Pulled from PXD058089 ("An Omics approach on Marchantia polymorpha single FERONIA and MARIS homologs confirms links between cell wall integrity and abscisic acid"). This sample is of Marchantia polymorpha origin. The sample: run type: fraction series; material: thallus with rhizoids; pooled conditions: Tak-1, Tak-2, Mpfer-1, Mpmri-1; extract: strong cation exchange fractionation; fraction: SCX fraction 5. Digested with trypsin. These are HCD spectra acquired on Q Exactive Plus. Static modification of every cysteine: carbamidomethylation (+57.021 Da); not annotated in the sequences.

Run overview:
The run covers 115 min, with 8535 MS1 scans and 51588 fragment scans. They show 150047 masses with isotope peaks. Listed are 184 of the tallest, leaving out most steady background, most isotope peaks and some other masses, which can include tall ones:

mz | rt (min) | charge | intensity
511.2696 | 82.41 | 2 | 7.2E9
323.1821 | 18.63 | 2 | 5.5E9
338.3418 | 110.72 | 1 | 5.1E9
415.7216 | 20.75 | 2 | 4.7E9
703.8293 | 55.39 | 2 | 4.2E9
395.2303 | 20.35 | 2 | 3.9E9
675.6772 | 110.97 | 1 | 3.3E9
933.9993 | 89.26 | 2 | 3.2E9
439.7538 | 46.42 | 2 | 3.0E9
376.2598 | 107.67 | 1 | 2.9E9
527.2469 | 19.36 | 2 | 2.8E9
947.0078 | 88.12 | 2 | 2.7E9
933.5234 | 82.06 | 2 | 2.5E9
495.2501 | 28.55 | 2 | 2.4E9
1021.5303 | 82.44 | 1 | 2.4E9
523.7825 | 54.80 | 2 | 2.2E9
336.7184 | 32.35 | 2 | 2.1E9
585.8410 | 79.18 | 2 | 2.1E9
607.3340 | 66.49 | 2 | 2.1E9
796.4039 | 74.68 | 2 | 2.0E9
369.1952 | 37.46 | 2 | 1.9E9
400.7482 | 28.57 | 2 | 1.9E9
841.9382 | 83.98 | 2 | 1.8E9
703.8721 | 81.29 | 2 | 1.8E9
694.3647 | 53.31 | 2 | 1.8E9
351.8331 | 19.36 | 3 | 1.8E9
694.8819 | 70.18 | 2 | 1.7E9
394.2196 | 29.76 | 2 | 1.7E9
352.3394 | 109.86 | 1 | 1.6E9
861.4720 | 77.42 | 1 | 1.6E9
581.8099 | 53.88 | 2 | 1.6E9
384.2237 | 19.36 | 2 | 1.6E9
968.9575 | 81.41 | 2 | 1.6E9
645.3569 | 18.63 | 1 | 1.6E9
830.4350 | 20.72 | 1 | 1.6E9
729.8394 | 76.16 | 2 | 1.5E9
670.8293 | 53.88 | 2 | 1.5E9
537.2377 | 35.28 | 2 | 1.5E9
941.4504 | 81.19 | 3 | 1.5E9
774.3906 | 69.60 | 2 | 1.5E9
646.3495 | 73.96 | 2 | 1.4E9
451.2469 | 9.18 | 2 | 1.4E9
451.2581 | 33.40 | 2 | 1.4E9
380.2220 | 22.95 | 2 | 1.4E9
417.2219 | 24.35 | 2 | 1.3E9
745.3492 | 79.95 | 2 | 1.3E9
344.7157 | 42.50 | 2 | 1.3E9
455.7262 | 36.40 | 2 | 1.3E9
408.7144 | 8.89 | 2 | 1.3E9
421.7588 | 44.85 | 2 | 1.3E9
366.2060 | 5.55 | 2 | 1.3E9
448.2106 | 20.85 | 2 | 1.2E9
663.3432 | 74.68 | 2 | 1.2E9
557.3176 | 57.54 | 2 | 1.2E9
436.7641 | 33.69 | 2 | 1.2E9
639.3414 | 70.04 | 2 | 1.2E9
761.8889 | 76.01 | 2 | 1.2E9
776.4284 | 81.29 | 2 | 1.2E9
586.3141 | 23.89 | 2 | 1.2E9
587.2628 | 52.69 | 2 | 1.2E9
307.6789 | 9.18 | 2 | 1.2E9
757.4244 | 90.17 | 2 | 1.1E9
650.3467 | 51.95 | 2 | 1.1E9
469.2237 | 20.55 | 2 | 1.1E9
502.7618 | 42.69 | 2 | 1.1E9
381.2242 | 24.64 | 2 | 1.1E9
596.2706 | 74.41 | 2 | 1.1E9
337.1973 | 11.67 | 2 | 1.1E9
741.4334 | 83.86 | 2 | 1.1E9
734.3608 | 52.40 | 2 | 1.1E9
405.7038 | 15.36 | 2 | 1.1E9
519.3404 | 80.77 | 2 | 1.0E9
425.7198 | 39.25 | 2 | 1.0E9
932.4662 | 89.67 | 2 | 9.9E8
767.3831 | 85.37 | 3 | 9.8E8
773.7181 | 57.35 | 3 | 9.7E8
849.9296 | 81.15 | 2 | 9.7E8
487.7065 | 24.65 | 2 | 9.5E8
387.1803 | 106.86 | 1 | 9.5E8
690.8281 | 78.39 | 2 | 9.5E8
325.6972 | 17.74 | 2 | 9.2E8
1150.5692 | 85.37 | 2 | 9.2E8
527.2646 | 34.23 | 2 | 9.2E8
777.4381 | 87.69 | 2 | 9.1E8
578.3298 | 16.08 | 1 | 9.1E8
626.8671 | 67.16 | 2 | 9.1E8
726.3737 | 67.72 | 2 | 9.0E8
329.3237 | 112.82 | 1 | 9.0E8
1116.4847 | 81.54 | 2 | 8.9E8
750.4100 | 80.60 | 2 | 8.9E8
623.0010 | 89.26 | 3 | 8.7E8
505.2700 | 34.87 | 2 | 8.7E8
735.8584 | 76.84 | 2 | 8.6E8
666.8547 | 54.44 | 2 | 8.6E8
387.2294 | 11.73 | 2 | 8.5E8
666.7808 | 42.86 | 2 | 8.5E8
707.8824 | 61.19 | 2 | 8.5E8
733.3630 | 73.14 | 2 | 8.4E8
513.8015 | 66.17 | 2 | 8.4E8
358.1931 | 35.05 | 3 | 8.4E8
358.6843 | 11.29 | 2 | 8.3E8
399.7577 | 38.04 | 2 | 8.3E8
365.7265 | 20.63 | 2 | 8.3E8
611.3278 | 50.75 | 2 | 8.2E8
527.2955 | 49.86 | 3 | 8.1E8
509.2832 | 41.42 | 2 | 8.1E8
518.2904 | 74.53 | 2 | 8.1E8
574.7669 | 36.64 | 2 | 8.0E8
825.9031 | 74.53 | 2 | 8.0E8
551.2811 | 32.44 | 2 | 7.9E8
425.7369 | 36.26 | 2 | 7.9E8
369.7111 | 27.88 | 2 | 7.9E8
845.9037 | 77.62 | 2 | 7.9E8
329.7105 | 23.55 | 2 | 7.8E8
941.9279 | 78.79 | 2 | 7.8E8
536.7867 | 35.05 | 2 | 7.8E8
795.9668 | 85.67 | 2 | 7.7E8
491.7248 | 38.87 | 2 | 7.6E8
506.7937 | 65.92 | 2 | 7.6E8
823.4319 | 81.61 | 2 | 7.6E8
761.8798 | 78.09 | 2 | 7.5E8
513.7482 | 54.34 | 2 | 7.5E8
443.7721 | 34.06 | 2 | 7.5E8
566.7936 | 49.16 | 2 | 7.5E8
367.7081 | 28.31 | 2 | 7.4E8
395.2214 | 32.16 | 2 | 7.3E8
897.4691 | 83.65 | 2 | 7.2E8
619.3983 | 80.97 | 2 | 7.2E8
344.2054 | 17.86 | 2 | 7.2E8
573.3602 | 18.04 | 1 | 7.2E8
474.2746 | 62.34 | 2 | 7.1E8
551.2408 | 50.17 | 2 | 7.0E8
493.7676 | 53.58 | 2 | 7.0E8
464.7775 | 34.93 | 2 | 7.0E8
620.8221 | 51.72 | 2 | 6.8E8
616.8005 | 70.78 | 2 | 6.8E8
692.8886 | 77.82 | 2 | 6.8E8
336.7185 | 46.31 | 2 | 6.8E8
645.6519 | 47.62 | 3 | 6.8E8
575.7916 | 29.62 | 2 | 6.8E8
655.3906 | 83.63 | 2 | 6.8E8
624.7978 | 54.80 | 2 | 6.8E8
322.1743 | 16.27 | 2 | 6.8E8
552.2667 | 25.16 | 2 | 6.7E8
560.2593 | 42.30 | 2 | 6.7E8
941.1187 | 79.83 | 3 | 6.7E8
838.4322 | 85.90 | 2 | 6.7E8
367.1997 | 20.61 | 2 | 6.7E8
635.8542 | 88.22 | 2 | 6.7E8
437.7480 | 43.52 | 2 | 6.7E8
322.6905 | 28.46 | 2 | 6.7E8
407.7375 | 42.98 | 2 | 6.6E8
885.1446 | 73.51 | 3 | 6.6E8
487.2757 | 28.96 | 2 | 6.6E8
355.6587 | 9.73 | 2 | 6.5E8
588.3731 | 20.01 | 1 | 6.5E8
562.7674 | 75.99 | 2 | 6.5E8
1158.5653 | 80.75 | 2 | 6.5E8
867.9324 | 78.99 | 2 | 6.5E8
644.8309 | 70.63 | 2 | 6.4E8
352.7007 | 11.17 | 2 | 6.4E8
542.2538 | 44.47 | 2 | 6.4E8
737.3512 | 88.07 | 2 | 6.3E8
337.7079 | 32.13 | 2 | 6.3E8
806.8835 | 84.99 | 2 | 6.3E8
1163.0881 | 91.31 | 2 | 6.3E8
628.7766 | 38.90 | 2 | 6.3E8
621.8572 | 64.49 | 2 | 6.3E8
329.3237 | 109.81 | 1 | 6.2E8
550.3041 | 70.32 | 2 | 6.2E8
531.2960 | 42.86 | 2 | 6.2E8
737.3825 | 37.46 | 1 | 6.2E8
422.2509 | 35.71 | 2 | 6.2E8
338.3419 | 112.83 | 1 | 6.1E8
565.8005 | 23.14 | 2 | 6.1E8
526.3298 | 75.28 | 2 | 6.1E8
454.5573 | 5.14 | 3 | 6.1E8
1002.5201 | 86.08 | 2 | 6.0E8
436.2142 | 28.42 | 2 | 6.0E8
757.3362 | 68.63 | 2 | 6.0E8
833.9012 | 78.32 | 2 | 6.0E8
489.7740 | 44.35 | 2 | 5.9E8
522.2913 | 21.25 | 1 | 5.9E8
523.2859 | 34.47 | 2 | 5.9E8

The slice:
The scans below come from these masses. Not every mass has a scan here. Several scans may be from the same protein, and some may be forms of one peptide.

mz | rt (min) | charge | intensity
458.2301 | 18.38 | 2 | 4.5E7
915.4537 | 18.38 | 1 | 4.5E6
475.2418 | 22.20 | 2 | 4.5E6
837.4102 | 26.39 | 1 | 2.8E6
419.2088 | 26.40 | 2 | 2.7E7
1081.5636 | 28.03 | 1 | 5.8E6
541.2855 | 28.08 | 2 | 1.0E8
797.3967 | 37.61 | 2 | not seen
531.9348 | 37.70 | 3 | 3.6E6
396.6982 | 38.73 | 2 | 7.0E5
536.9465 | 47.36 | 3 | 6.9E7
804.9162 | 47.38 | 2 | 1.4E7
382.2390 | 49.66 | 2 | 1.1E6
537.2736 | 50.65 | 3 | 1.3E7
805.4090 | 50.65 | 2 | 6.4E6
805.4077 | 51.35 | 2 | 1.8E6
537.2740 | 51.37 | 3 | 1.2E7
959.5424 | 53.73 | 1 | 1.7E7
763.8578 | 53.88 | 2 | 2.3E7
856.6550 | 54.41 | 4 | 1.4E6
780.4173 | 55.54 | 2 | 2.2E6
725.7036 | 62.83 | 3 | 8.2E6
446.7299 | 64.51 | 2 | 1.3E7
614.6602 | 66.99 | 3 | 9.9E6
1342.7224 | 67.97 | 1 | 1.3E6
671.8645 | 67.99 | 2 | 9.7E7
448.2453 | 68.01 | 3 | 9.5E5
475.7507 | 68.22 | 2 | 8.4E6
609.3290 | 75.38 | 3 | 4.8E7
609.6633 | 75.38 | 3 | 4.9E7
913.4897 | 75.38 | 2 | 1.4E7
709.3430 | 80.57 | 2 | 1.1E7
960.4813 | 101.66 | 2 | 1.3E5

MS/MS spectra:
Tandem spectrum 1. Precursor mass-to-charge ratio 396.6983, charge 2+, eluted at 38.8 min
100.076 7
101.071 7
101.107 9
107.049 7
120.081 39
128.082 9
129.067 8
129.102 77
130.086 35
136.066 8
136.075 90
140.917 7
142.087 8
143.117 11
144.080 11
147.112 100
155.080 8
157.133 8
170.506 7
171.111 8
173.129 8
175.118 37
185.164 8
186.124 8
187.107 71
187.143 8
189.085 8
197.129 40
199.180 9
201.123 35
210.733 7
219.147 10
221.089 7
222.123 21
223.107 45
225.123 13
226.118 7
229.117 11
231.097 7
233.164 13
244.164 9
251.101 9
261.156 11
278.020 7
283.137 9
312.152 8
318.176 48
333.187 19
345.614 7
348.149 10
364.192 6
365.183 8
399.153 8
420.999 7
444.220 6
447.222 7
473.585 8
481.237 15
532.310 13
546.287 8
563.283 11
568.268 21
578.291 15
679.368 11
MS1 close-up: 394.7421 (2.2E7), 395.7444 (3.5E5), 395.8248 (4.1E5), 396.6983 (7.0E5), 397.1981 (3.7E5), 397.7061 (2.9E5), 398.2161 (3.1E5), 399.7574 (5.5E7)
ID: (-17.03)-QLSYGNK (near certain, 99%)
Fragment ions: {"147.112": "y1", "261.156": "y2", "318.176": "y3", "481.237": "y4", "568.268": "y5", "225.123": "b2", "312.152": "b3", "129.102": "y1-H2O", "130.086": "y1-NH3", "197.129": "a2", "101.071": "imm(Q)", "101.107": "imm(K)", "136.075": "imm(Y)"}

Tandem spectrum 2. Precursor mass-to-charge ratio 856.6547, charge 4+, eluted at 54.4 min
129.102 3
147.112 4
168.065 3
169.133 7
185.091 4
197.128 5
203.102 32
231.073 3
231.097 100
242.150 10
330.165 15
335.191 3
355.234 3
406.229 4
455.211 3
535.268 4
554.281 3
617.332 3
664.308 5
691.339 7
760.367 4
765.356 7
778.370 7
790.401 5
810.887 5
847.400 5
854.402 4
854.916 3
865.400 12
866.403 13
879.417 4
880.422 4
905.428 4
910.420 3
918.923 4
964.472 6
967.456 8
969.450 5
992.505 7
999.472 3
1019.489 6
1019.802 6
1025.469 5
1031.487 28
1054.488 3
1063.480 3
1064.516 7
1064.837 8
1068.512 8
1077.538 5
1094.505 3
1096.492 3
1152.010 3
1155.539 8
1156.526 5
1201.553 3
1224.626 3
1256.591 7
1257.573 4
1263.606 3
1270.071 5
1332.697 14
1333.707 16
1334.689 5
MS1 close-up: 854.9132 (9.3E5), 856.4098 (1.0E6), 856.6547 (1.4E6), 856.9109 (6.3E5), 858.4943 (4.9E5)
ID: TEVPVEEVHVN(+0.98)GTAKQETSETSTTTTEEASTK isolated at M+2 (very likely, 90%)
Fragment ions: {"147.112": "y1", "335.191": "y3", "406.229": "y4", "535.268": "y5", "664.308": "y6", "765.356": "y7", "866.403": "y8", "967.456": "y9", "1068.512": "y10", "1155.539": "y11", "1256.591": "y12", "1094.505": "y21 2+", "1152.010": "y22 2+", "1201.553": "y23 2+", "1270.071": "y24 2+", "1031.487": "y29 3+", "1064.516": "y30 3+", "231.097": "b2", "330.165": "b3", "129.102": "y1-H2O", "203.102": "a2", "169.133": "internal-VP-CO", "197.128": "internal-VP", "455.211": "internal-PVEE", "554.281": "internal-PVEEV", "691.339": "internal-PVEEVH"}

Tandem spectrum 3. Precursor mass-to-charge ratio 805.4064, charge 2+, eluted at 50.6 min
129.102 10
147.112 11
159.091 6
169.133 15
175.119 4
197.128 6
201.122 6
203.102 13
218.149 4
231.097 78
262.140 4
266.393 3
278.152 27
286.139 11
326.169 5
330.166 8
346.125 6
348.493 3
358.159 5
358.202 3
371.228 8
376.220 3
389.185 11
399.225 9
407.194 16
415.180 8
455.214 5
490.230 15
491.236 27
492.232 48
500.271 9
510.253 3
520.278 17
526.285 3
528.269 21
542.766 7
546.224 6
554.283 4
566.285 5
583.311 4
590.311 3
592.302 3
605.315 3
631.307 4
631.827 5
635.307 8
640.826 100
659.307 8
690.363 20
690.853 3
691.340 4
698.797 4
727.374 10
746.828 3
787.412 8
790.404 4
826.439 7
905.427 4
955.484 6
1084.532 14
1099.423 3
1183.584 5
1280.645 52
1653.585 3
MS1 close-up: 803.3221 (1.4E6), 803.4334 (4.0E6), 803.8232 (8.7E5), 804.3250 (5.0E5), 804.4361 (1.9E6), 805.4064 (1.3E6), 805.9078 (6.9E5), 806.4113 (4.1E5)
ID: TEVPVEEVHVN(+0.98)GTAK (near certain, 98%)
Fragment ions: {"147.112": "y1", "218.149": "y2", "376.220": "y4", "590.311": "y6", "727.374": "y7", "826.439": "y8", "955.484": "y9", "1084.532": "y10", "542.766": "y10 2+", "1183.584": "y11", "592.302": "y11 2+", "1280.645": "y12", "640.826": "y12 2+", "690.363": "y13 2+", "231.097": "b2", "330.166": "b3", "526.285": "b5", "129.102": "y1-H2O", "201.122": "y2-NH3", "631.827": "y12-H2O 2+", "203.102": "a2", "169.133": "internal-VP-CO", "197.128": "internal-VP", "326.169": "internal-EVP", "358.159": "internal-VEE", "455.214": "internal-PVEE", "554.283": "internal-PVEEV", "691.340": "internal-PVEEVH"}

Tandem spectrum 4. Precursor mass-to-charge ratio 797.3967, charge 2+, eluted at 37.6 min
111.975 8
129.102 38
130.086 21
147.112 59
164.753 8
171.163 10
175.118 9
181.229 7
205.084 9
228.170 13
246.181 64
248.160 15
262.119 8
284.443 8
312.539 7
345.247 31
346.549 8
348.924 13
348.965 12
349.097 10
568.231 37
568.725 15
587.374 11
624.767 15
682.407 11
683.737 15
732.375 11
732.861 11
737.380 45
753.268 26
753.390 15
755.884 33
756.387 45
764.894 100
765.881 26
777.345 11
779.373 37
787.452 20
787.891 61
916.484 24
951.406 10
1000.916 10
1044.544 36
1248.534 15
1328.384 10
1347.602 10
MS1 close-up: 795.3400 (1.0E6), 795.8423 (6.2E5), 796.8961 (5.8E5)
ID: EGM(+15.99)SKQEAEELVVK isolated at M+1 (near certain, 99%)
Fragment ions: {"147.112": "y1", "246.181": "y2", "345.247": "y3", "587.374": "y5", "787.452": "y7", "916.484": "y8", "1044.544": "y9", "732.375": "y13 2+", "568.231": "b10 2+", "1248.534": "b11", "624.767": "b11 2+", "1347.602": "b12", "129.102": "y1-H2O", "130.086": "y1-NH3", "228.170": "y2-H2O", "764.894": "precursor-CH4SO 2+", "787.891": "precursor-H2O 2+"}

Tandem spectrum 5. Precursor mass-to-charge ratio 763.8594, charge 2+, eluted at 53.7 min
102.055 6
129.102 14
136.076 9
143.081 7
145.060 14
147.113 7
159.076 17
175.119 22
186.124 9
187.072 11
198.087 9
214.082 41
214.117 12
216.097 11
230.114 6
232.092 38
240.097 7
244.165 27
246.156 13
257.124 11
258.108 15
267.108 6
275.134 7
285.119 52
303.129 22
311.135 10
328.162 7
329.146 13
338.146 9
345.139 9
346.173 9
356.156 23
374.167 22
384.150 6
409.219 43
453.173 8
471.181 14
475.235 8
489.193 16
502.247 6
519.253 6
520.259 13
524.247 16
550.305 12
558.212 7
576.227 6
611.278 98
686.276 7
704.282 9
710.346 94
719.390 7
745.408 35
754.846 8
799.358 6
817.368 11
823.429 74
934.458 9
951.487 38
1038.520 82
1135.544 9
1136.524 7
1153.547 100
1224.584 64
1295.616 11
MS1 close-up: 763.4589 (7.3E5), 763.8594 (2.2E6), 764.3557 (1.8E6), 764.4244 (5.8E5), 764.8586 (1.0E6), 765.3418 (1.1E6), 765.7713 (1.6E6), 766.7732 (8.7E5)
ID: SGSAADSQLVSDYAR (near certain, 99%)
Fragment ions: {"175.119": "y1", "246.156": "y2", "409.219": "y3", "524.247": "y4", "611.278": "y5", "710.346": "y6", "823.429": "y7", "951.487": "y8", "1038.520": "y9", "1153.547": "y10", "1224.584": "y11", "1295.616": "y12", "145.060": "b2", "232.092": "b3", "303.129": "b4", "374.167": "b5", "489.193": "b6", "576.227": "b7", "704.282": "b8", "817.368": "b9", "934.458": "y8-NH3", "1135.544": "y10-H2O", "1136.524": "y10-NH3", "214.082": "b3-H2O", "285.119": "b4-H2O", "356.156": "b5-H2O", "471.181": "b6-H2O", "558.212": "b7-H2O", "686.276": "b8-H2O", "799.358": "b9-H2O", "275.134": "a4", "346.173": "a5", "754.846": "precursor-H2O 2+", "143.081": "internal-AA", "159.076": "internal-SA", "187.072": "internal-AD", "198.087": "internal-SQ-H2O", "216.097": "internal-SQ", "230.114": "internal-SAA", "258.108": "internal-AAD", "345.139": "internal-SAAD", "136.076": "imm(Y)"}

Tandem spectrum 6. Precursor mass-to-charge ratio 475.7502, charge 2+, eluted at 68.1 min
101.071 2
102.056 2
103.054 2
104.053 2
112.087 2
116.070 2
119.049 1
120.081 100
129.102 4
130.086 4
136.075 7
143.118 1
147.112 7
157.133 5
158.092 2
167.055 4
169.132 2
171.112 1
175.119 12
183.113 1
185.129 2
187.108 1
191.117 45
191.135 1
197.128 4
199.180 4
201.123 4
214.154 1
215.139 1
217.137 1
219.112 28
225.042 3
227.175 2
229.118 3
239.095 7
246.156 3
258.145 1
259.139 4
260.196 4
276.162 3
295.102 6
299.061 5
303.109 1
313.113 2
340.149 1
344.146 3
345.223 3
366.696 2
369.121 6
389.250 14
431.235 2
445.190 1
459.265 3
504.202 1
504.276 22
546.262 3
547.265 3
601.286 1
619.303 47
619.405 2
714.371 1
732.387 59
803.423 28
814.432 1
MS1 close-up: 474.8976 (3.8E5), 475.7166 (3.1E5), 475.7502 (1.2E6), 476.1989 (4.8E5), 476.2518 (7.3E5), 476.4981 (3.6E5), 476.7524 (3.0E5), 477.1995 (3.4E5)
ID: FAIDDITR (near certain, 99%)
Fragment ions: {"175.119": "y1", "389.250": "y3", "504.276": "y4", "619.303": "y5", "732.387": "y6", "366.696": "y6 2+", "803.423": "y7", "219.112": "b2", "158.092": "y1-NH3", "259.139": "y2-NH3", "601.286": "y5-H2O", "714.371": "y6-H2O", "191.117": "a2", "157.133": "internal-AI-CO", "185.129": "internal-AI", "197.128": "internal-IT-H2O", "201.123": "internal-ID-CO", "215.139": "internal-IT", "229.118": "internal-ID", "344.146": "internal-IDD", "445.190": "internal-DDIT", "112.087": "imm(R-NH3)", "120.081": "imm(F)"}

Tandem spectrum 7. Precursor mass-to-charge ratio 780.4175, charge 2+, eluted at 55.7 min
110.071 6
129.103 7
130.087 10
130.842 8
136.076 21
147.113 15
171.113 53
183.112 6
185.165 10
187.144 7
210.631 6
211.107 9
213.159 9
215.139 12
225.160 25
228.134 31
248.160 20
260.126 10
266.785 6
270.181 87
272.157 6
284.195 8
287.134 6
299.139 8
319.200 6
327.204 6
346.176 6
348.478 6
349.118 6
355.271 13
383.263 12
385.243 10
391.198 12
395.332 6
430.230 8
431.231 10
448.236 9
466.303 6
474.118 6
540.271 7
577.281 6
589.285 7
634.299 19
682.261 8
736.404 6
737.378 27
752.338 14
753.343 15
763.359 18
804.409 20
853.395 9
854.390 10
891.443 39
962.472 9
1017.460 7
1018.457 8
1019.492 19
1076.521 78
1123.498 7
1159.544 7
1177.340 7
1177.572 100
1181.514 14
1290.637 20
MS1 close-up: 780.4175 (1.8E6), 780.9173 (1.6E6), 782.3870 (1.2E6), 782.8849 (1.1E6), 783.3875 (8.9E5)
ID: VAVITGGASGIGEETAK (near certain, 99%)
Fragment ions: {"147.113": "y1", "319.200": "y3", "448.236": "y4", "577.281": "y5", "634.299": "y6", "804.409": "y8", "891.443": "y9", "962.472": "y10", "1019.492": "y11", "1076.521": "y12", "1177.572": "y13", "589.285": "y13 2+", "1290.637": "y14", "171.113": "b2", "270.181": "b3", "383.263": "b4", "129.103": "y1-H2O", "130.087": "y1-NH3", "430.230": "y4-H2O", "1159.544": "y13-H2O", "466.303": "b5-H2O", "355.271": "a4", "185.165": "internal-VI-CO", "187.144": "internal-IT-CO", "213.159": "internal-VI", "215.139": "internal-IT", "228.134": "internal-GIG", "284.195": "internal-AVI", "287.134": "internal-TGGA", "385.243": "internal-AVIT"}

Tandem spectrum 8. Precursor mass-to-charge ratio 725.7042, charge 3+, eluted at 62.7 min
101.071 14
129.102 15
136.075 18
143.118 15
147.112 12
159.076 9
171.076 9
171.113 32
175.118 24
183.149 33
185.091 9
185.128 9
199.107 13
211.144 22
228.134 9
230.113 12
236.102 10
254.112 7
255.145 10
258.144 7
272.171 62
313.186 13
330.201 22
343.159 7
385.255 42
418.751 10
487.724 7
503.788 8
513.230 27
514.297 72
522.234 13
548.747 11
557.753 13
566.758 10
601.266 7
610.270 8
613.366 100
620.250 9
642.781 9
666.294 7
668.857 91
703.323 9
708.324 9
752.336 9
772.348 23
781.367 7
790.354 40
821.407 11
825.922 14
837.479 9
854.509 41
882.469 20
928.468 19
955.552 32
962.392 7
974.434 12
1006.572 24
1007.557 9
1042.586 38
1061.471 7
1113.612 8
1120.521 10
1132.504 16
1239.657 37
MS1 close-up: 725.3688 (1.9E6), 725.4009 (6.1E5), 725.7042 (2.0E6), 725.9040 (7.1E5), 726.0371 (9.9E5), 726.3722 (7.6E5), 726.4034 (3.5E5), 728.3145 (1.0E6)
ID: VASKDDSSPSSASTQLVELPR isolated at M+1 (near certain, 99%)
Fragment ions: {"175.118": "y1", "272.171": "y2", "385.255": "y3", "514.297": "y4", "613.366": "y5", "854.509": "y7", "955.552": "y8", "1042.586": "y9", "1113.612": "y10", "171.113": "b2", "258.144": "b3", "703.323": "b7", "790.354": "b8", "974.434": "b10", "487.724": "b10 2+", "1061.471": "b11", "1132.504": "b12", "566.758": "b12 2+", "610.270": "b13 2+", "781.367": "b16 2+", "255.145": "y2-NH3", "837.479": "y7-NH3", "418.751": "y7-H2O 2+", "343.159": "b7-H2O 2+", "772.348": "b8-H2O", "522.234": "b11-H2O 2+", "557.753": "b12-H2O 2+", "601.266": "b13-H2O 2+", "143.118": "a2", "159.076": "internal-AS", "183.149": "internal-LP-CO", "185.091": "internal-SP", "211.144": "internal-LP", "230.113": "internal-TQ", "101.071": "imm(Q)"}

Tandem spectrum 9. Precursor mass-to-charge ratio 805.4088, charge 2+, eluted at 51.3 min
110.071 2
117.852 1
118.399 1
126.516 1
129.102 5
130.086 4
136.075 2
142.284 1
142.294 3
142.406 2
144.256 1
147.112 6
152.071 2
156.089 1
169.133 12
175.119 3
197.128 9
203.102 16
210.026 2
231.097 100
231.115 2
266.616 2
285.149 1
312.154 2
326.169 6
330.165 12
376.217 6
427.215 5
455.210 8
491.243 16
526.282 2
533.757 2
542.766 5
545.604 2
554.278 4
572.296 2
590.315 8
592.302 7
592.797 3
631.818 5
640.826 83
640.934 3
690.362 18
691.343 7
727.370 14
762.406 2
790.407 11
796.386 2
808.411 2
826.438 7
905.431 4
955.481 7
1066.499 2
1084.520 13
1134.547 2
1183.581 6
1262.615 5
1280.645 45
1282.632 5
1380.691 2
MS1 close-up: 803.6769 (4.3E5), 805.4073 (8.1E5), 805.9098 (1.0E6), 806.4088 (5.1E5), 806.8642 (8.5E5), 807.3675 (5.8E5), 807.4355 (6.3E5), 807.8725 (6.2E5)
Same precursor as scan 3. Recurring here: that scan's y9, y10, y10 2+, y11, y11 2+, y12, y12 2+ and y13 2+.
ID: TEVPVEEVHVN(+0.98)GTAK (near certain, 99%)
Fragment ions: {"147.112": "y1", "376.217": "y4", "491.243": "y5", "590.315": "y6", "727.370": "y7", "826.438": "y8", "955.481": "y9", "1084.520": "y10", "542.766": "y10 2+", "1183.581": "y11", "592.302": "y11 2+", "1280.645": "y12", "640.826": "y12 2+", "690.362": "y13 2+", "231.097": "b2", "330.165": "b3", "427.215": "b4", "526.282": "b5", "129.102": "y1-H2O", "130.086": "y1-NH3", "572.296": "y6-H2O", "533.757": "y10-H2O 2+", "631.818": "y12-H2O 2+", "312.154": "b3-H2O", "203.102": "a2", "169.133": "internal-VP-CO", "197.128": "internal-VP", "326.169": "internal-EVP", "455.210": "internal-PVEE", "554.278": "internal-PVEEV", "691.343": "internal-PVEEVH", "110.071": "imm(H)"}

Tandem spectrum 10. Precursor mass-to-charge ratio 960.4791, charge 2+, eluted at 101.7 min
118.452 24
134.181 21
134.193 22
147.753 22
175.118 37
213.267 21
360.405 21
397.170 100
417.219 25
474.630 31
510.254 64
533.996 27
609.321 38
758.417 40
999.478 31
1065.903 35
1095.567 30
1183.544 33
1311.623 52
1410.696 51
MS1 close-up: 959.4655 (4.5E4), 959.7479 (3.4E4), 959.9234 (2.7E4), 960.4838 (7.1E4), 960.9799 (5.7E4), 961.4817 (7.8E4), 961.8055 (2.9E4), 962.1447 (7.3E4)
ID: (-17.03)-QAVDIVQDFYELVNQR (very likely, 90%)
Fragment ions: {"175.118": "y1", "417.219": "y3", "758.417": "y6", "1311.623": "y10", "1410.696": "y11", "397.170": "b4", "510.254": "b5", "609.321": "b6", "999.478": "b9"}

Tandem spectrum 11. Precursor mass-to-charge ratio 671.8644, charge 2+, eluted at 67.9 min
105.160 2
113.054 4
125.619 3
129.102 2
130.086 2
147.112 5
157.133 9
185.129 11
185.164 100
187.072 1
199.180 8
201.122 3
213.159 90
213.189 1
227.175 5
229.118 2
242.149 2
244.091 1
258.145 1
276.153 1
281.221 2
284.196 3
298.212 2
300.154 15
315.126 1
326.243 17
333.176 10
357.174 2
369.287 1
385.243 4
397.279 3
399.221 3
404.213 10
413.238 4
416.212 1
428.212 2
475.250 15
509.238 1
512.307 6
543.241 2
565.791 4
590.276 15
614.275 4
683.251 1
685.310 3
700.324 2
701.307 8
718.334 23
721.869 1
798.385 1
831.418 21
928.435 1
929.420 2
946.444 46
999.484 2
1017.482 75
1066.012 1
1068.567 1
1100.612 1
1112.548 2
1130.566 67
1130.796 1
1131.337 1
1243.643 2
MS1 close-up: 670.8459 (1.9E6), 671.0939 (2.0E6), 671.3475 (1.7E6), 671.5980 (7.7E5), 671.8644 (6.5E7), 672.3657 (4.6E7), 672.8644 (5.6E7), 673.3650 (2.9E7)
ID: VIIADIQDAAGEK (near certain, 99%)
Fragment ions: {"147.112": "y1", "276.153": "y2", "333.176": "y3", "404.213": "y4", "475.250": "y5", "590.276": "y6", "718.334": "y7", "831.418": "y8", "416.212": "y8 2+", "946.444": "y9", "1017.482": "y10", "1130.566": "y11", "565.791": "y11 2+", "1243.643": "y12", "213.159": "b2", "326.243": "b3", "397.279": "b4", "512.307": "b5", "129.102": "y1-H2O", "130.086": "y1-NH3", "258.145": "y2-H2O", "700.324": "y7-H2O", "701.307": "y7-NH3", "928.435": "y9-H2O", "929.420": "y9-NH3", "1112.548": "y11-H2O", "185.164": "a2", "369.287": "a4", "157.133": "internal-IA-CO", "185.129": "internal-IA", "187.072": "internal-AD", "199.180": "internal-II-CO", "201.122": "internal-DI-CO", "227.175": "internal-II", "229.118": "internal-DI", "242.149": "internal-IQ", "244.091": "internal-QD", "298.212": "internal-IIA", "300.154": "internal-IAD", "315.126": "internal-QDA", "357.174": "internal-DIQ", "413.238": "internal-IIAD", "428.212": "internal-ADIQ"}

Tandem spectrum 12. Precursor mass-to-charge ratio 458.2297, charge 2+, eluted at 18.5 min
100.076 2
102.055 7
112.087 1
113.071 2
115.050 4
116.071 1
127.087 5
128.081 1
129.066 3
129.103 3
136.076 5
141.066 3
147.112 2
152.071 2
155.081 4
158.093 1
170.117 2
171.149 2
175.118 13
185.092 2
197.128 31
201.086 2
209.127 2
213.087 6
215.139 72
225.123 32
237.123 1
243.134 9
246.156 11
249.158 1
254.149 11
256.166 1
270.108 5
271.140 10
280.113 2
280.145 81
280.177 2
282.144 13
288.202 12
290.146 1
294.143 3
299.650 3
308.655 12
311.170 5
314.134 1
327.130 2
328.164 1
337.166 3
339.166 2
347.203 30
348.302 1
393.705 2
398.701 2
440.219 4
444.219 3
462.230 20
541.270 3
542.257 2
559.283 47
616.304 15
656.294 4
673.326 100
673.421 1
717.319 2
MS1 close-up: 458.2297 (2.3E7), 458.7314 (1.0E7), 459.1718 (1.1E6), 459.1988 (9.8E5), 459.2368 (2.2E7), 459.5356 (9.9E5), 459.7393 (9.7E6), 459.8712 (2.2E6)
ID: ELGGPDTAR (near certain, 99%)
Fragment ions: {"175.118": "y1", "246.156": "y2", "347.203": "y3", "462.230": "y4", "559.283": "y5", "280.145": "y5 2+", "616.304": "y6", "308.655": "y6 2+", "673.326": "y7", "337.166": "y7 2+", "393.705": "y8 2+", "243.134": "b2", "158.093": "y1-NH3", "444.219": "y4-H2O", "541.270": "y5-H2O", "542.257": "y5-NH3", "271.140": "y5-H2O 2+", "299.650": "y6-H2O 2+", "656.294": "y7-NH3", "328.164": "y7-H2O 2+", "225.123": "b2-H2O", "282.144": "b3-H2O", "339.166": "b4-H2O", "102.055": "a1", "215.139": "a2", "115.050": "internal-GG", "127.087": "internal-GP-CO", "155.081": "internal-GP", "185.092": "internal-PD-CO", "213.087": "internal-PD", "270.108": "internal-GPD", "314.134": "internal-PDT", "327.130": "internal-GGPD", "112.087": "imm(R-NH3)"}

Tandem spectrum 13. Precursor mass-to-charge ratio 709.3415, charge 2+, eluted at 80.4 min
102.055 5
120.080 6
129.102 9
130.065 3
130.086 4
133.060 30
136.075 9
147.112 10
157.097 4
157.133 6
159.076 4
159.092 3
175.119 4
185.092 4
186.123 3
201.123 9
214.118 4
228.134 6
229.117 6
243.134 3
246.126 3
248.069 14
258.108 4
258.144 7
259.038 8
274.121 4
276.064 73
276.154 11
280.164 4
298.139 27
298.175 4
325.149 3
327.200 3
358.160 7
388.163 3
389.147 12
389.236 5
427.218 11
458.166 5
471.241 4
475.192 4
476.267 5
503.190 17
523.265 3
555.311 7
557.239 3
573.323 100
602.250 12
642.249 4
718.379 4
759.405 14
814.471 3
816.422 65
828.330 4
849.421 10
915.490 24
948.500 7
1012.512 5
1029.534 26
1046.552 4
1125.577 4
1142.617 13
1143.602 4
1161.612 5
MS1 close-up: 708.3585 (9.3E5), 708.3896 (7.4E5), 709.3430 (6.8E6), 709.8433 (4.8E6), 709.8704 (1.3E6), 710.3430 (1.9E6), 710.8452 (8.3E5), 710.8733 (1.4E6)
ID: DCLNVGWPSIEK (near certain, 99%)
Fragment ions: {"147.112": "y1", "276.154": "y2", "389.236": "y3", "476.267": "y4", "573.323": "y5", "759.405": "y6", "816.422": "y7", "915.490": "y8", "1029.534": "y9", "1142.617": "y10", "276.064": "b2", "389.147": "b3", "503.190": "b4", "129.102": "y1-H2O", "130.086": "y1-NH3", "258.144": "y2-H2O", "555.311": "y5-H2O", "1012.512": "y9-NH3", "642.249": "b6-NH3", "828.330": "b7-NH3", "248.069": "a2", "475.192": "a4", "157.097": "internal-VG", "185.092": "internal-PS", "186.123": "internal-NV-CO", "201.123": "internal-SI", "214.118": "internal-NV", "228.134": "internal-LN", "243.134": "internal-IE", "246.126": "internal-CL-CO", "274.121": "internal-CL", "280.164": "internal-PSI-H2O", "298.175": "internal-PSI", "327.200": "internal-LNV", "388.163": "internal-CLN", "427.218": "internal-PSIE", "102.055": "imm(E)", "159.092": "imm(W)"}

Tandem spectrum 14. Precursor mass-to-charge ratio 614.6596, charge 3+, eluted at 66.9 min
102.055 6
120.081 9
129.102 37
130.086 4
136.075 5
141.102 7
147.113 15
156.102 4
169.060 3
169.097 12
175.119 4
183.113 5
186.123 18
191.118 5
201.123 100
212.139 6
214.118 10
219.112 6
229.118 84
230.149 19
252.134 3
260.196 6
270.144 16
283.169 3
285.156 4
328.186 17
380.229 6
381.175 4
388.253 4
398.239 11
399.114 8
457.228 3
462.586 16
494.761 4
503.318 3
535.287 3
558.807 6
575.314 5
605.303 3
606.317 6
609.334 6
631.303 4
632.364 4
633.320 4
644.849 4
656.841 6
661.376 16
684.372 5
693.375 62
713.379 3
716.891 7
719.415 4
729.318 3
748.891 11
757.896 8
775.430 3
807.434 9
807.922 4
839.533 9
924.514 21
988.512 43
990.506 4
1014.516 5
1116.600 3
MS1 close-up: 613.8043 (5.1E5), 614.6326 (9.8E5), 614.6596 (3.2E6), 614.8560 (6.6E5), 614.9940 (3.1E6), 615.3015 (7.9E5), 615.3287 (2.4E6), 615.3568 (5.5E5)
ID: DIVEPATKPGDLAM(+15.99)GAIK (near certain, 99%)
Fragment ions: {"147.113": "y1", "260.196": "y2", "388.253": "y4", "535.287": "y5", "719.415": "y7", "988.512": "y10", "494.761": "y10 2+", "1116.600": "y11", "558.807": "y11 2+", "609.334": "y12 2+", "644.849": "y13 2+", "693.375": "y14 2+", "757.896": "y15 2+", "807.434": "y16 2+", "229.118": "b2", "328.186": "b3", "457.228": "b4", "129.102": "y1-H2O", "130.086": "y1-NH3", "924.514": "y10-CH4SO", "661.376": "y14-CH4SO 2+", "684.372": "y14-H2O 2+", "748.891": "y15-H2O 2+", "775.430": "y16-CH4SO 2+", "201.123": "a2", "141.102": "internal-PA-CO", "169.097": "internal-PA", "212.139": "internal-TK-H2O", "230.149": "internal-TK", "252.134": "internal-PAT-H2O", "270.144": "internal-PAT", "398.239": "internal-PATK", "102.055": "imm(E)"}

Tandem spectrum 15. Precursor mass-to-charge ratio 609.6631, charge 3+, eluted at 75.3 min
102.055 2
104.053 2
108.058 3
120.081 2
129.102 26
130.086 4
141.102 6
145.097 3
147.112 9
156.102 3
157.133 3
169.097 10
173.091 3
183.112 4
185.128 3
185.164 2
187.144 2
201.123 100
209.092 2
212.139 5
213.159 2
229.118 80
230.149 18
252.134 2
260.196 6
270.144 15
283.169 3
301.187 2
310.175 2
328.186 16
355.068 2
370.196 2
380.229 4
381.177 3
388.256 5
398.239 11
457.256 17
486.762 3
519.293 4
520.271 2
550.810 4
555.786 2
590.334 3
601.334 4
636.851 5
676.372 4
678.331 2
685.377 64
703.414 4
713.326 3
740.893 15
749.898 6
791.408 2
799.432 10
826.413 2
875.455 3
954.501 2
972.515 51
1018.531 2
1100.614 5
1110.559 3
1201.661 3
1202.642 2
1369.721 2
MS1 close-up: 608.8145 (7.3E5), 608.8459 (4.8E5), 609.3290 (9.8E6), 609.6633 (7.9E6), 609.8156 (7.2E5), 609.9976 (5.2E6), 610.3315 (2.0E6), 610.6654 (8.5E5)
ID: DIVEPATKPGDLAMGAIK isolated at M+1 (near certain, 99%)
Fragment ions: {"147.112": "y1", "260.196": "y2", "388.256": "y4", "519.293": "y5", "590.334": "y6", "703.414": "y7", "875.455": "y9", "972.515": "y10", "486.762": "y10 2+", "1100.614": "y11", "550.810": "y11 2+", "1201.661": "y12", "601.334": "y12 2+", "636.851": "y13 2+", "685.377": "y14 2+", "749.898": "y15 2+", "799.432": "y16 2+", "229.118": "b2", "328.186": "b3", "129.102": "y1-H2O", "130.086": "y1-NH3", "954.501": "y10-H2O", "676.372": "y14-H2O 2+", "740.893": "y15-H2O 2+", "310.175": "b3-H2O", "201.123": "a2", "141.102": "internal-PA-CO", "145.097": "internal-AT-CO", "157.133": "internal-LA-CO", "169.097": "internal-PA", "173.091": "internal-AT", "185.128": "internal-LA", "185.164": "internal-IV-CO", "212.139": "internal-TK-H2O", "213.159": "internal-IV", "230.149": "internal-TK", "252.134": "internal-PAT-H2O", "270.144": "internal-PAT", "301.187": "internal-ATK", "398.239": "internal-PATK", "102.055": "imm(E)", "104.053": "imm(M)"}

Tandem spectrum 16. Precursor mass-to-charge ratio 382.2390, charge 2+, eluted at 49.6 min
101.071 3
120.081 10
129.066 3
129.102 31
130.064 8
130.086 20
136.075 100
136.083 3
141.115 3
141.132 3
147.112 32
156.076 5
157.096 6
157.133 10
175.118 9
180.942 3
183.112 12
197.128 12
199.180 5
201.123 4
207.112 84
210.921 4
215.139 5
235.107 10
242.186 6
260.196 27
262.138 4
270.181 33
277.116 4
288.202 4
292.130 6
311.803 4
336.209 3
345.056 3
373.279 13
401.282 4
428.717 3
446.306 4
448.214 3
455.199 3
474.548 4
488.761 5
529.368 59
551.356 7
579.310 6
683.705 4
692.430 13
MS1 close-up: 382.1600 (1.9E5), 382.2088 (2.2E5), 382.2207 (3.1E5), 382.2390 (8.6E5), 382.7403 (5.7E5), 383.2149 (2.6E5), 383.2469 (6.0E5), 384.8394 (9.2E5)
ID: AYGVLLK (near certain, 99%)
Fragment ions: {"147.112": "y1", "260.196": "y2", "373.279": "y3", "529.368": "y5", "692.430": "y6", "235.107": "b2", "292.130": "b3", "129.102": "y1-H2O", "130.086": "y1-NH3", "242.186": "y2-H2O", "207.112": "a2", "157.096": "internal-GV", "270.181": "internal-GVL", "136.075": "imm(Y)"}

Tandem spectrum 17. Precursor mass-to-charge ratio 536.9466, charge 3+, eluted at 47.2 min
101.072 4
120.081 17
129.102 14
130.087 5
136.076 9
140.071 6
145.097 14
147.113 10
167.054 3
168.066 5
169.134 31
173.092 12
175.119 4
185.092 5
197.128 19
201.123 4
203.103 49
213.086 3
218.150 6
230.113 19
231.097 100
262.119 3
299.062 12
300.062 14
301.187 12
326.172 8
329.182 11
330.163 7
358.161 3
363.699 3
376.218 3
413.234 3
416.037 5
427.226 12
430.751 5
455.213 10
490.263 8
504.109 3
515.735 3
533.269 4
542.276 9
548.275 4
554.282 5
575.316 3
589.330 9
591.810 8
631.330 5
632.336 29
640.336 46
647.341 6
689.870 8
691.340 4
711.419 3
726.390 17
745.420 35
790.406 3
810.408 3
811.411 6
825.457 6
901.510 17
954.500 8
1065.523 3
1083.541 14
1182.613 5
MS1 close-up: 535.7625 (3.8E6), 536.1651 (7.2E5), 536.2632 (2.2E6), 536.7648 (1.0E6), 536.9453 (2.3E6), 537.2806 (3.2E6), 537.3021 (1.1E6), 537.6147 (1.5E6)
Relative to scan 3, the neutral mass is about 0.98 Da lighter. The peaks in common include that scan's b2, b3, y1, y2 and y4. Shifted by that mass: scan 3's y6 to 589.330, y7 to 726.390, y8 to 825.457, y9 to 954.500, y10 to 1083.541.
ID: TEVPVEEVHVNGTAK (near certain, 99%)
Fragment ions: {"147.113": "y1", "218.150": "y2", "376.218": "y4", "490.263": "y5", "589.330": "y6", "726.390": "y7", "363.699": "y7 2+", "825.457": "y8", "413.234": "y8 2+", "954.500": "y9", "1083.541": "y10", "542.276": "y10 2+", "1182.613": "y11", "591.810": "y11 2+", "640.336": "y12 2+", "427.226": "y12 3+", "689.870": "y13 2+", "231.097": "b2", "330.163": "b3", "129.102": "y1-H2O", "130.087": "y1-NH3", "201.123": "y2-NH3", "301.187": "y3-H2O", "1065.523": "y10-H2O", "533.269": "y10-H2O 2+", "631.330": "y12-H2O 2+", "213.086": "b2-H2O", "203.103": "a2", "145.097": "internal-TA-CO", "169.134": "internal-VP-CO", "173.092": "internal-TA", "197.128": "internal-VP", "230.113": "internal-GTA", "326.172": "internal-EVP", "358.161": "internal-VEE", "455.213": "internal-PVEE", "554.282": "internal-PVEEV", "691.340": "internal-PVEEVH"}

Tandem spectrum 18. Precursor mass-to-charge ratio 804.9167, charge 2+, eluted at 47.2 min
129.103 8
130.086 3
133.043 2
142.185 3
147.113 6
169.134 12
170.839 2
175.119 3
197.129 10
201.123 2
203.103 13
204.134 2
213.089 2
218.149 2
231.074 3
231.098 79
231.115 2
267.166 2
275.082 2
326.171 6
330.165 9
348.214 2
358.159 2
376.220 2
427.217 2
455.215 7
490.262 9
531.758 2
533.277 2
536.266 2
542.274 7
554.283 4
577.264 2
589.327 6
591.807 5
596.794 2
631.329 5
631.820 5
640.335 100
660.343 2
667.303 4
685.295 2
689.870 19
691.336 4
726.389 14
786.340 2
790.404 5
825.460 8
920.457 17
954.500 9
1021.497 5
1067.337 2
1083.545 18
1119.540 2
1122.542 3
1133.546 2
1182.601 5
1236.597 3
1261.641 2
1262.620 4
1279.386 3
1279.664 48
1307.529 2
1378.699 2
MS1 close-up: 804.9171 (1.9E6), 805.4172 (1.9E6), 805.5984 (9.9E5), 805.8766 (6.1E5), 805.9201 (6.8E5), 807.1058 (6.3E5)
The same neutral mass as scan 17, at another charge and at about the same time. The peaks in common include scan 17's y8, y9, y10, y10 2+, y11, y11 2+, y12 2+ and y13 2+.
ID: TEVPVEEVHVNGTAK (near certain, 99%)
Fragment ions: {"147.113": "y1", "218.149": "y2", "376.220": "y4", "490.262": "y5", "589.327": "y6", "726.389": "y7", "825.460": "y8", "954.500": "y9", "1083.545": "y10", "542.274": "y10 2+", "1182.601": "y11", "591.807": "y11 2+", "1279.664": "y12", "640.335": "y12 2+", "689.870": "y13 2+", "231.098": "b2", "330.165": "b3", "427.217": "b4", "129.103": "y1-H2O", "130.086": "y1-NH3", "201.123": "y2-NH3", "1261.641": "y12-H2O", "631.329": "y12-H2O 2+", "631.820": "y12-NH3 2+", "213.089": "b2-H2O", "203.103": "a2", "169.134": "internal-VP-CO", "197.129": "internal-VP", "326.171": "internal-EVP", "358.159": "internal-VEE", "455.215": "internal-PVEE", "554.283": "internal-PVEEV", "691.336": "internal-PVEEVH"}

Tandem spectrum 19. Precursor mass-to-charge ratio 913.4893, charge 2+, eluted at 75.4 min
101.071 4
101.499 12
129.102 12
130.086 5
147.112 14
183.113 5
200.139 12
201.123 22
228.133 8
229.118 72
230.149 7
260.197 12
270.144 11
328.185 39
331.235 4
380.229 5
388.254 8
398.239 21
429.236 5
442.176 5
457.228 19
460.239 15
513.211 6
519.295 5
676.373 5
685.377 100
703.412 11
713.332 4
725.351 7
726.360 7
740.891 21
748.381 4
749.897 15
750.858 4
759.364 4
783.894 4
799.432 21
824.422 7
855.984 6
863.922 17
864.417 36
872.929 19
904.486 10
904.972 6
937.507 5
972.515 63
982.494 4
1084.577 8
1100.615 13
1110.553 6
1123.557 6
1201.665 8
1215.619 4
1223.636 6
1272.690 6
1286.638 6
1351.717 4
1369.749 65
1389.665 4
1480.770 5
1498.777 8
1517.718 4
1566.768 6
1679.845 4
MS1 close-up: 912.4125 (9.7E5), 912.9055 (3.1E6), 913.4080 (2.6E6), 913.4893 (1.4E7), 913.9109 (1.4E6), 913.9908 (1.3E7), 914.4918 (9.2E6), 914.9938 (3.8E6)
Against scan 14, the neutral mass is about 15.99 Da lighter. Recurring here: scan 14's b2, b3, b4, y1, y2 and y4. Moved by the same mass, divided by the ion's charge: scan 14's y5 to 519.295, y7 to 703.412, y10 to 972.515, y11 to 1100.615, y14 2+ to 685.377.
ID: DIVEPATKPGDLAMGAIK (near certain, 99%)
Fragment ions: {"147.112": "y1", "260.197": "y2", "331.235": "y3", "388.254": "y4", "519.295": "y5", "703.412": "y7", "972.515": "y10", "1100.615": "y11", "1201.665": "y12", "1272.690": "y13", "1369.749": "y14", "685.377": "y14 2+", "1498.777": "y15", "749.897": "y15 2+", "799.432": "y16 2+", "855.984": "y17 2+", "229.118": "b2", "328.185": "b3", "457.228": "b4", "726.360": "b7", "1123.557": "b11", "748.381": "b15 2+", "1566.768": "b16", "783.894": "b16 2+", "1679.845": "b17", "129.102": "y1-H2O", "130.086": "y1-NH3", "429.236": "y9-H2O 2+", "1351.717": "y14-H2O", "676.373": "y14-H2O 2+", "1480.770": "y15-H2O", "740.891": "y15-H2O 2+", "201.123": "a2", "904.486": "precursor-H2O 2+", "904.972": "precursor-NH3 2+", "230.149": "internal-TK", "270.144": "internal-PAT", "398.239": "internal-PATK"}

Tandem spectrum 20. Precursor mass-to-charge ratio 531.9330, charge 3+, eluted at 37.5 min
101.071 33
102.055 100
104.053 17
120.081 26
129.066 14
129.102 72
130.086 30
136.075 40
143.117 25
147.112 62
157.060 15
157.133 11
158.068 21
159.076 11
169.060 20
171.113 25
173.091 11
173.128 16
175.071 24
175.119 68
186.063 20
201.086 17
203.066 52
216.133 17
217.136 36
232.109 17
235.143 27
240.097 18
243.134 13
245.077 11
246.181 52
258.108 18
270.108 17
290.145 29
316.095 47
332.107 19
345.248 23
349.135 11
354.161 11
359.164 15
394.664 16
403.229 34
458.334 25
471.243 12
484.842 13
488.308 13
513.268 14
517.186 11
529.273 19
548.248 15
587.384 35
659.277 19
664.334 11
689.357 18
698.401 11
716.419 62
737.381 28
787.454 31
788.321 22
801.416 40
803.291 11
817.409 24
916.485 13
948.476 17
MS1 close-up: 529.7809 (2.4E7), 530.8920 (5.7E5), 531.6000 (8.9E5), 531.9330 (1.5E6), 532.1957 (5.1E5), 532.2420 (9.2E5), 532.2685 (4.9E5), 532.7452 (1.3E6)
ID: EGM(+15.99)SKQEAEELVVK isolated at M+1 (near certain, 99%)
Fragment ions: {"147.112": "y1", "246.181": "y2", "345.248": "y3", "173.128": "y3 2+", "458.334": "y4", "587.384": "y5", "716.419": "y6", "787.454": "y7", "916.485": "y8", "129.102": "y1-H2O", "130.086": "y1-NH3", "698.401": "y6-H2O", "169.060": "b2-H2O", "270.108": "b3-CH4SO", "316.095": "b3-H2O", "659.277": "b6-H2O", "788.321": "b7-H2O", "394.664": "b7-H2O 2+", "102.055": "a1", "159.076": "a2", "471.243": "internal-EELV", "101.071": "imm(Q)", "104.053": "imm(M)"}

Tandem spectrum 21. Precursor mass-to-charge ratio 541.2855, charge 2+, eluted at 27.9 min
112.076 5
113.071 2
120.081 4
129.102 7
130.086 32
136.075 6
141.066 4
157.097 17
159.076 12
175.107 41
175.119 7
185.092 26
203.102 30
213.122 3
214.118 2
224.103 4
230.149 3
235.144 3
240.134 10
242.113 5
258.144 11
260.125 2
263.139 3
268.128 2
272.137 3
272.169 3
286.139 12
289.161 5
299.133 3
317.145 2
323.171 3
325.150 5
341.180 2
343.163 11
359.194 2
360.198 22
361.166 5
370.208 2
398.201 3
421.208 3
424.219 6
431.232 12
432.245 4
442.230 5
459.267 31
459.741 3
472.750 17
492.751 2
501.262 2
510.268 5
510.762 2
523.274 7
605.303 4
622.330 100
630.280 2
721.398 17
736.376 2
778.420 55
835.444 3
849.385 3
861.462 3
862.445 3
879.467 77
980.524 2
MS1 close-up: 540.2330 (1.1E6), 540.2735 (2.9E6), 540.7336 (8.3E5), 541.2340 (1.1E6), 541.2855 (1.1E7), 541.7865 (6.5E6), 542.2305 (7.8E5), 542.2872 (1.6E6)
ID: TTTGVYVANR (near certain, 99%)
Fragment ions: {"175.119": "y1", "289.161": "y2", "360.198": "y3", "459.267": "y4", "622.330": "y5", "721.398": "y6", "778.420": "y7", "879.467": "y8", "203.102": "b2", "272.137": "y2-NH3", "861.462": "y8-H2O", "862.445": "y8-NH3", "431.232": "y8-H2O 2+", "185.092": "b2-H2O", "286.139": "b3-H2O", "343.163": "b4-H2O", "442.230": "b5-H2O", "175.107": "a2", "129.102": "internal-GV-CO", "141.066": "internal-TG-H2O", "157.097": "internal-GV", "159.076": "internal-TG", "235.144": "internal-VY-CO", "240.134": "internal-TGV-H2O", "242.113": "internal-TTG-H2O", "258.144": "internal-TGV", "260.125": "internal-TTG", "263.139": "internal-VY", "359.194": "internal-TTGV", "421.208": "internal-TGVY", "136.075": "imm(Y)"}

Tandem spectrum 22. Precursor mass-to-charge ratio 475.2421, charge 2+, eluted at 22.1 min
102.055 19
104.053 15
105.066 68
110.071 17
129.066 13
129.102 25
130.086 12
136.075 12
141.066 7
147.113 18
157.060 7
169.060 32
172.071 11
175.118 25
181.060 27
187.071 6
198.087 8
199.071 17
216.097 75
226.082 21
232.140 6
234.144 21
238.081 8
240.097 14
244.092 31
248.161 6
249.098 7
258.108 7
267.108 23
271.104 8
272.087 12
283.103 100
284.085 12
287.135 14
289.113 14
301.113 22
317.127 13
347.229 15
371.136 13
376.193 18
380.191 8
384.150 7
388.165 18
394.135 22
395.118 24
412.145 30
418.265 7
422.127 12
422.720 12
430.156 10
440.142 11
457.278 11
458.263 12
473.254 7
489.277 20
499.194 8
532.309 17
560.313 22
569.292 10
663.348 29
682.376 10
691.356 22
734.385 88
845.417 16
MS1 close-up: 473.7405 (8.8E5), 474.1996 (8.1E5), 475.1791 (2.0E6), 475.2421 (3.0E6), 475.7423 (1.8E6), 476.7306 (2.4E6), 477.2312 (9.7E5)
ID: SQAMNALSK (near certain, 99%)
Fragment ions: {"147.113": "y1", "234.144": "y2", "347.229": "y3", "418.265": "y4", "532.309": "y5", "663.348": "y6", "734.385": "y7", "216.097": "b2", "287.135": "b3", "129.102": "y1-H2O", "130.086": "y1-NH3", "845.417": "y8-NH3", "422.720": "y8-H2O 2+", "198.087": "b2-H2O", "199.071": "b2-NH3", "317.127": "internal-AMN", "388.165": "internal-AMNA", "104.053": "imm(M)"}

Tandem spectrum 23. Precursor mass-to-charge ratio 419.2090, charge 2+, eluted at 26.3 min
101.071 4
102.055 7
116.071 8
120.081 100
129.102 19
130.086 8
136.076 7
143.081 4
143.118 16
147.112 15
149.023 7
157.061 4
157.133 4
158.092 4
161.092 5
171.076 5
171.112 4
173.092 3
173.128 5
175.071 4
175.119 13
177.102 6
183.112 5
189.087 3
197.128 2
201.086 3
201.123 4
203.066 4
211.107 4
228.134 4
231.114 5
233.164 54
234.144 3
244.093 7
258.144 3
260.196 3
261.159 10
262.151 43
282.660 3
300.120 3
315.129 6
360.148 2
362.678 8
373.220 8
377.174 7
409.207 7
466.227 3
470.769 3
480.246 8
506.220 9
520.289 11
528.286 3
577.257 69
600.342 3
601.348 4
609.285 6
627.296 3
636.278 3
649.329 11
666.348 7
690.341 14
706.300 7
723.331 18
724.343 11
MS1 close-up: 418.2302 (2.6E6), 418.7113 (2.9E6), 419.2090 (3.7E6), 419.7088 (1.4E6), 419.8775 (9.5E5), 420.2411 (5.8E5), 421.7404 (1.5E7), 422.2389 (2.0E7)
ID: FLAEDSR (near certain, 99%)
Fragment ions: {"175.119": "y1", "262.151": "y2", "377.174": "y3", "506.220": "y4", "577.257": "y5", "690.341": "y6", "261.159": "b2", "158.092": "y1-NH3", "360.148": "y3-NH3", "233.164": "a2", "173.092": "internal-AE-CO", "175.071": "internal-DS-CO", "201.086": "internal-AE", "203.066": "internal-DS", "102.055": "imm(E)", "120.081": "imm(F)"}

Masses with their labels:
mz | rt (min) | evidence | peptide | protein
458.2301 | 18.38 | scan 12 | ELGGPDTAR | Uncharacterized protein (A0AAF6B4F7)
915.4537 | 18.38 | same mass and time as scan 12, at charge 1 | ELGGPDTAR | Uncharacterized protein (A0AAF6B4F7)
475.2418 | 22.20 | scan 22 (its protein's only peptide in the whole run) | SQAMNALSK | Major facilitator superfamily (MFS) profile domain-containing protein (A0A176WJN1) (rests on one peptide)
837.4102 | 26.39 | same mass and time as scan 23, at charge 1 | FLAEDSR | Caffeoyl-CoA O-methyltransferase (A0A176W836)
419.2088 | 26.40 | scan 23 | FLAEDSR | Caffeoyl-CoA O-methyltransferase (A0A176W836)
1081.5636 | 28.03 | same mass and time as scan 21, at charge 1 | TTTGVYVANR | Proteasome subunit beta (A0A176WGP5)
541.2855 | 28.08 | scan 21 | TTTGVYVANR | Proteasome subunit beta (A0A176WGP5)
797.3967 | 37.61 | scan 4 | EGM(+15.99)SKQEAEELVVK isolated at M+1 | Proteasome subunit beta (A0A176WGP5)
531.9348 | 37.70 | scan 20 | EGM(+15.99)SKQEAEELVVK isolated at M+1 | Proteasome subunit beta (A0A176WGP5)
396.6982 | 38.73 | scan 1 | (-17.03)-QLSYGNK | Proteasome subunit beta (A0A176WGP5)
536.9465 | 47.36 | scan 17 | TEVPVEEVHVNGTAK | Caffeoyl-CoA O-methyltransferase (A0A176W836)
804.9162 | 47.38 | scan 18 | TEVPVEEVHVNGTAK | Caffeoyl-CoA O-methyltransferase (A0A176W836)
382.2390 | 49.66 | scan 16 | AYGVLLK | Uncharacterized protein (A0AAF6B4F7)
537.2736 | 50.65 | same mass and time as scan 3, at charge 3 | TEVPVEEVHVN(+0.98)GTAK | Caffeoyl-CoA O-methyltransferase (A0A176W836)
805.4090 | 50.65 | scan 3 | TEVPVEEVHVN(+0.98)GTAK | Caffeoyl-CoA O-methyltransferase (A0A176W836)
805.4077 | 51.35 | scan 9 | TEVPVEEVHVN(+0.98)GTAK | Caffeoyl-CoA O-methyltransferase (A0A176W836)
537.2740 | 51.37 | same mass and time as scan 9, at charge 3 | TEVPVEEVHVN(+0.98)GTAK | Caffeoyl-CoA O-methyltransferase (A0A176W836)
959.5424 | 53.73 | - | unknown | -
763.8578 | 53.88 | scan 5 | SGSAADSQLVSDYAR | Proteasome subunit beta (A0A176WGP5)
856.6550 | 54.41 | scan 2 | TEVPVEEVHVN(+0.98)GTAKQETSETSTTTTEEASTK isolated at M+2 | Caffeoyl-CoA O-methyltransferase (A0A176W836)
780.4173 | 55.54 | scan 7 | VAVITGGASGIGEETAK | Uncharacterized protein (A0AAF6B4F7)
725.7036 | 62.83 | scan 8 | VASKDDSSPSSASTQLVELPR isolated at M+1 | SnoaL-like domain-containing protein (A0AAF6B758)
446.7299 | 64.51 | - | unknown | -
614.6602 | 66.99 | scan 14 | DIVEPATKPGDLAM(+15.99)GAIK | SnoaL-like domain-containing protein (A0AAF6B758)
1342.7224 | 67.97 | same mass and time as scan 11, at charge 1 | VIIADIQDAAGEK | Uncharacterized protein (A0AAF6B4F7)
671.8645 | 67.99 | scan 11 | VIIADIQDAAGEK | Uncharacterized protein (A0AAF6B4F7)
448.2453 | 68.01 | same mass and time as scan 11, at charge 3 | VIIADIQDAAGEK | Uncharacterized protein (A0AAF6B4F7)
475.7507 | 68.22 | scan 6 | FAIDDITR | SnoaL-like domain-containing protein (A0AAF6B758)
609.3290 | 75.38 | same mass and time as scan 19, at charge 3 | DIVEPATKPGDLAMGAIK | SnoaL-like domain-containing protein (A0AAF6B758)
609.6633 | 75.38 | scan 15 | DIVEPATKPGDLAMGAIK isolated at M+1 | SnoaL-like domain-containing protein (A0AAF6B758)
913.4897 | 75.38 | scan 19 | DIVEPATKPGDLAMGAIK | SnoaL-like domain-containing protein (A0AAF6B758)
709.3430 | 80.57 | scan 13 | DCLNVGWPSIEK | Caffeoyl-CoA O-methyltransferase (A0A176W836)
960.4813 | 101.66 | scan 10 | (-17.03)-QAVDIVQDFYELVNQR | SnoaL-like domain-containing protein (A0AAF6B758)

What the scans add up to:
- Scans 1, 4, 5, 20 and 21: 4 peptides of Proteasome subunit beta (AXG93_1772s1000, A0A176WGP5). These scans cover residues 36-45, 62-76, 101-107 and 161-174 of its 228 residues.
- Scans 2, 3, 9, 13, 17, 18 and 23: 4 peptides of Caffeoyl-CoA O-methyltransferase (AXG93_3114s1110, A0A176W836). These scans cover residues 8-39, 157-168 and 266-272 of its 291 residues.
- Scans 6, 8, 10, 14, 15 and 19: 4 peptides of SnoaL-like domain-containing protein (Mp_4g06800, A0AAF6B758). These scans cover residues 60-96, 143-150 and 195-212 of its 228 residues.
- Scans 7, 11, 12 and 16: 4 peptides of Uncharacterized protein (Mp_3g24700, A0AAF6B4F7). These scans cover residues 18-34, 43-55, 59-67 and 120-126 of its 286 residues.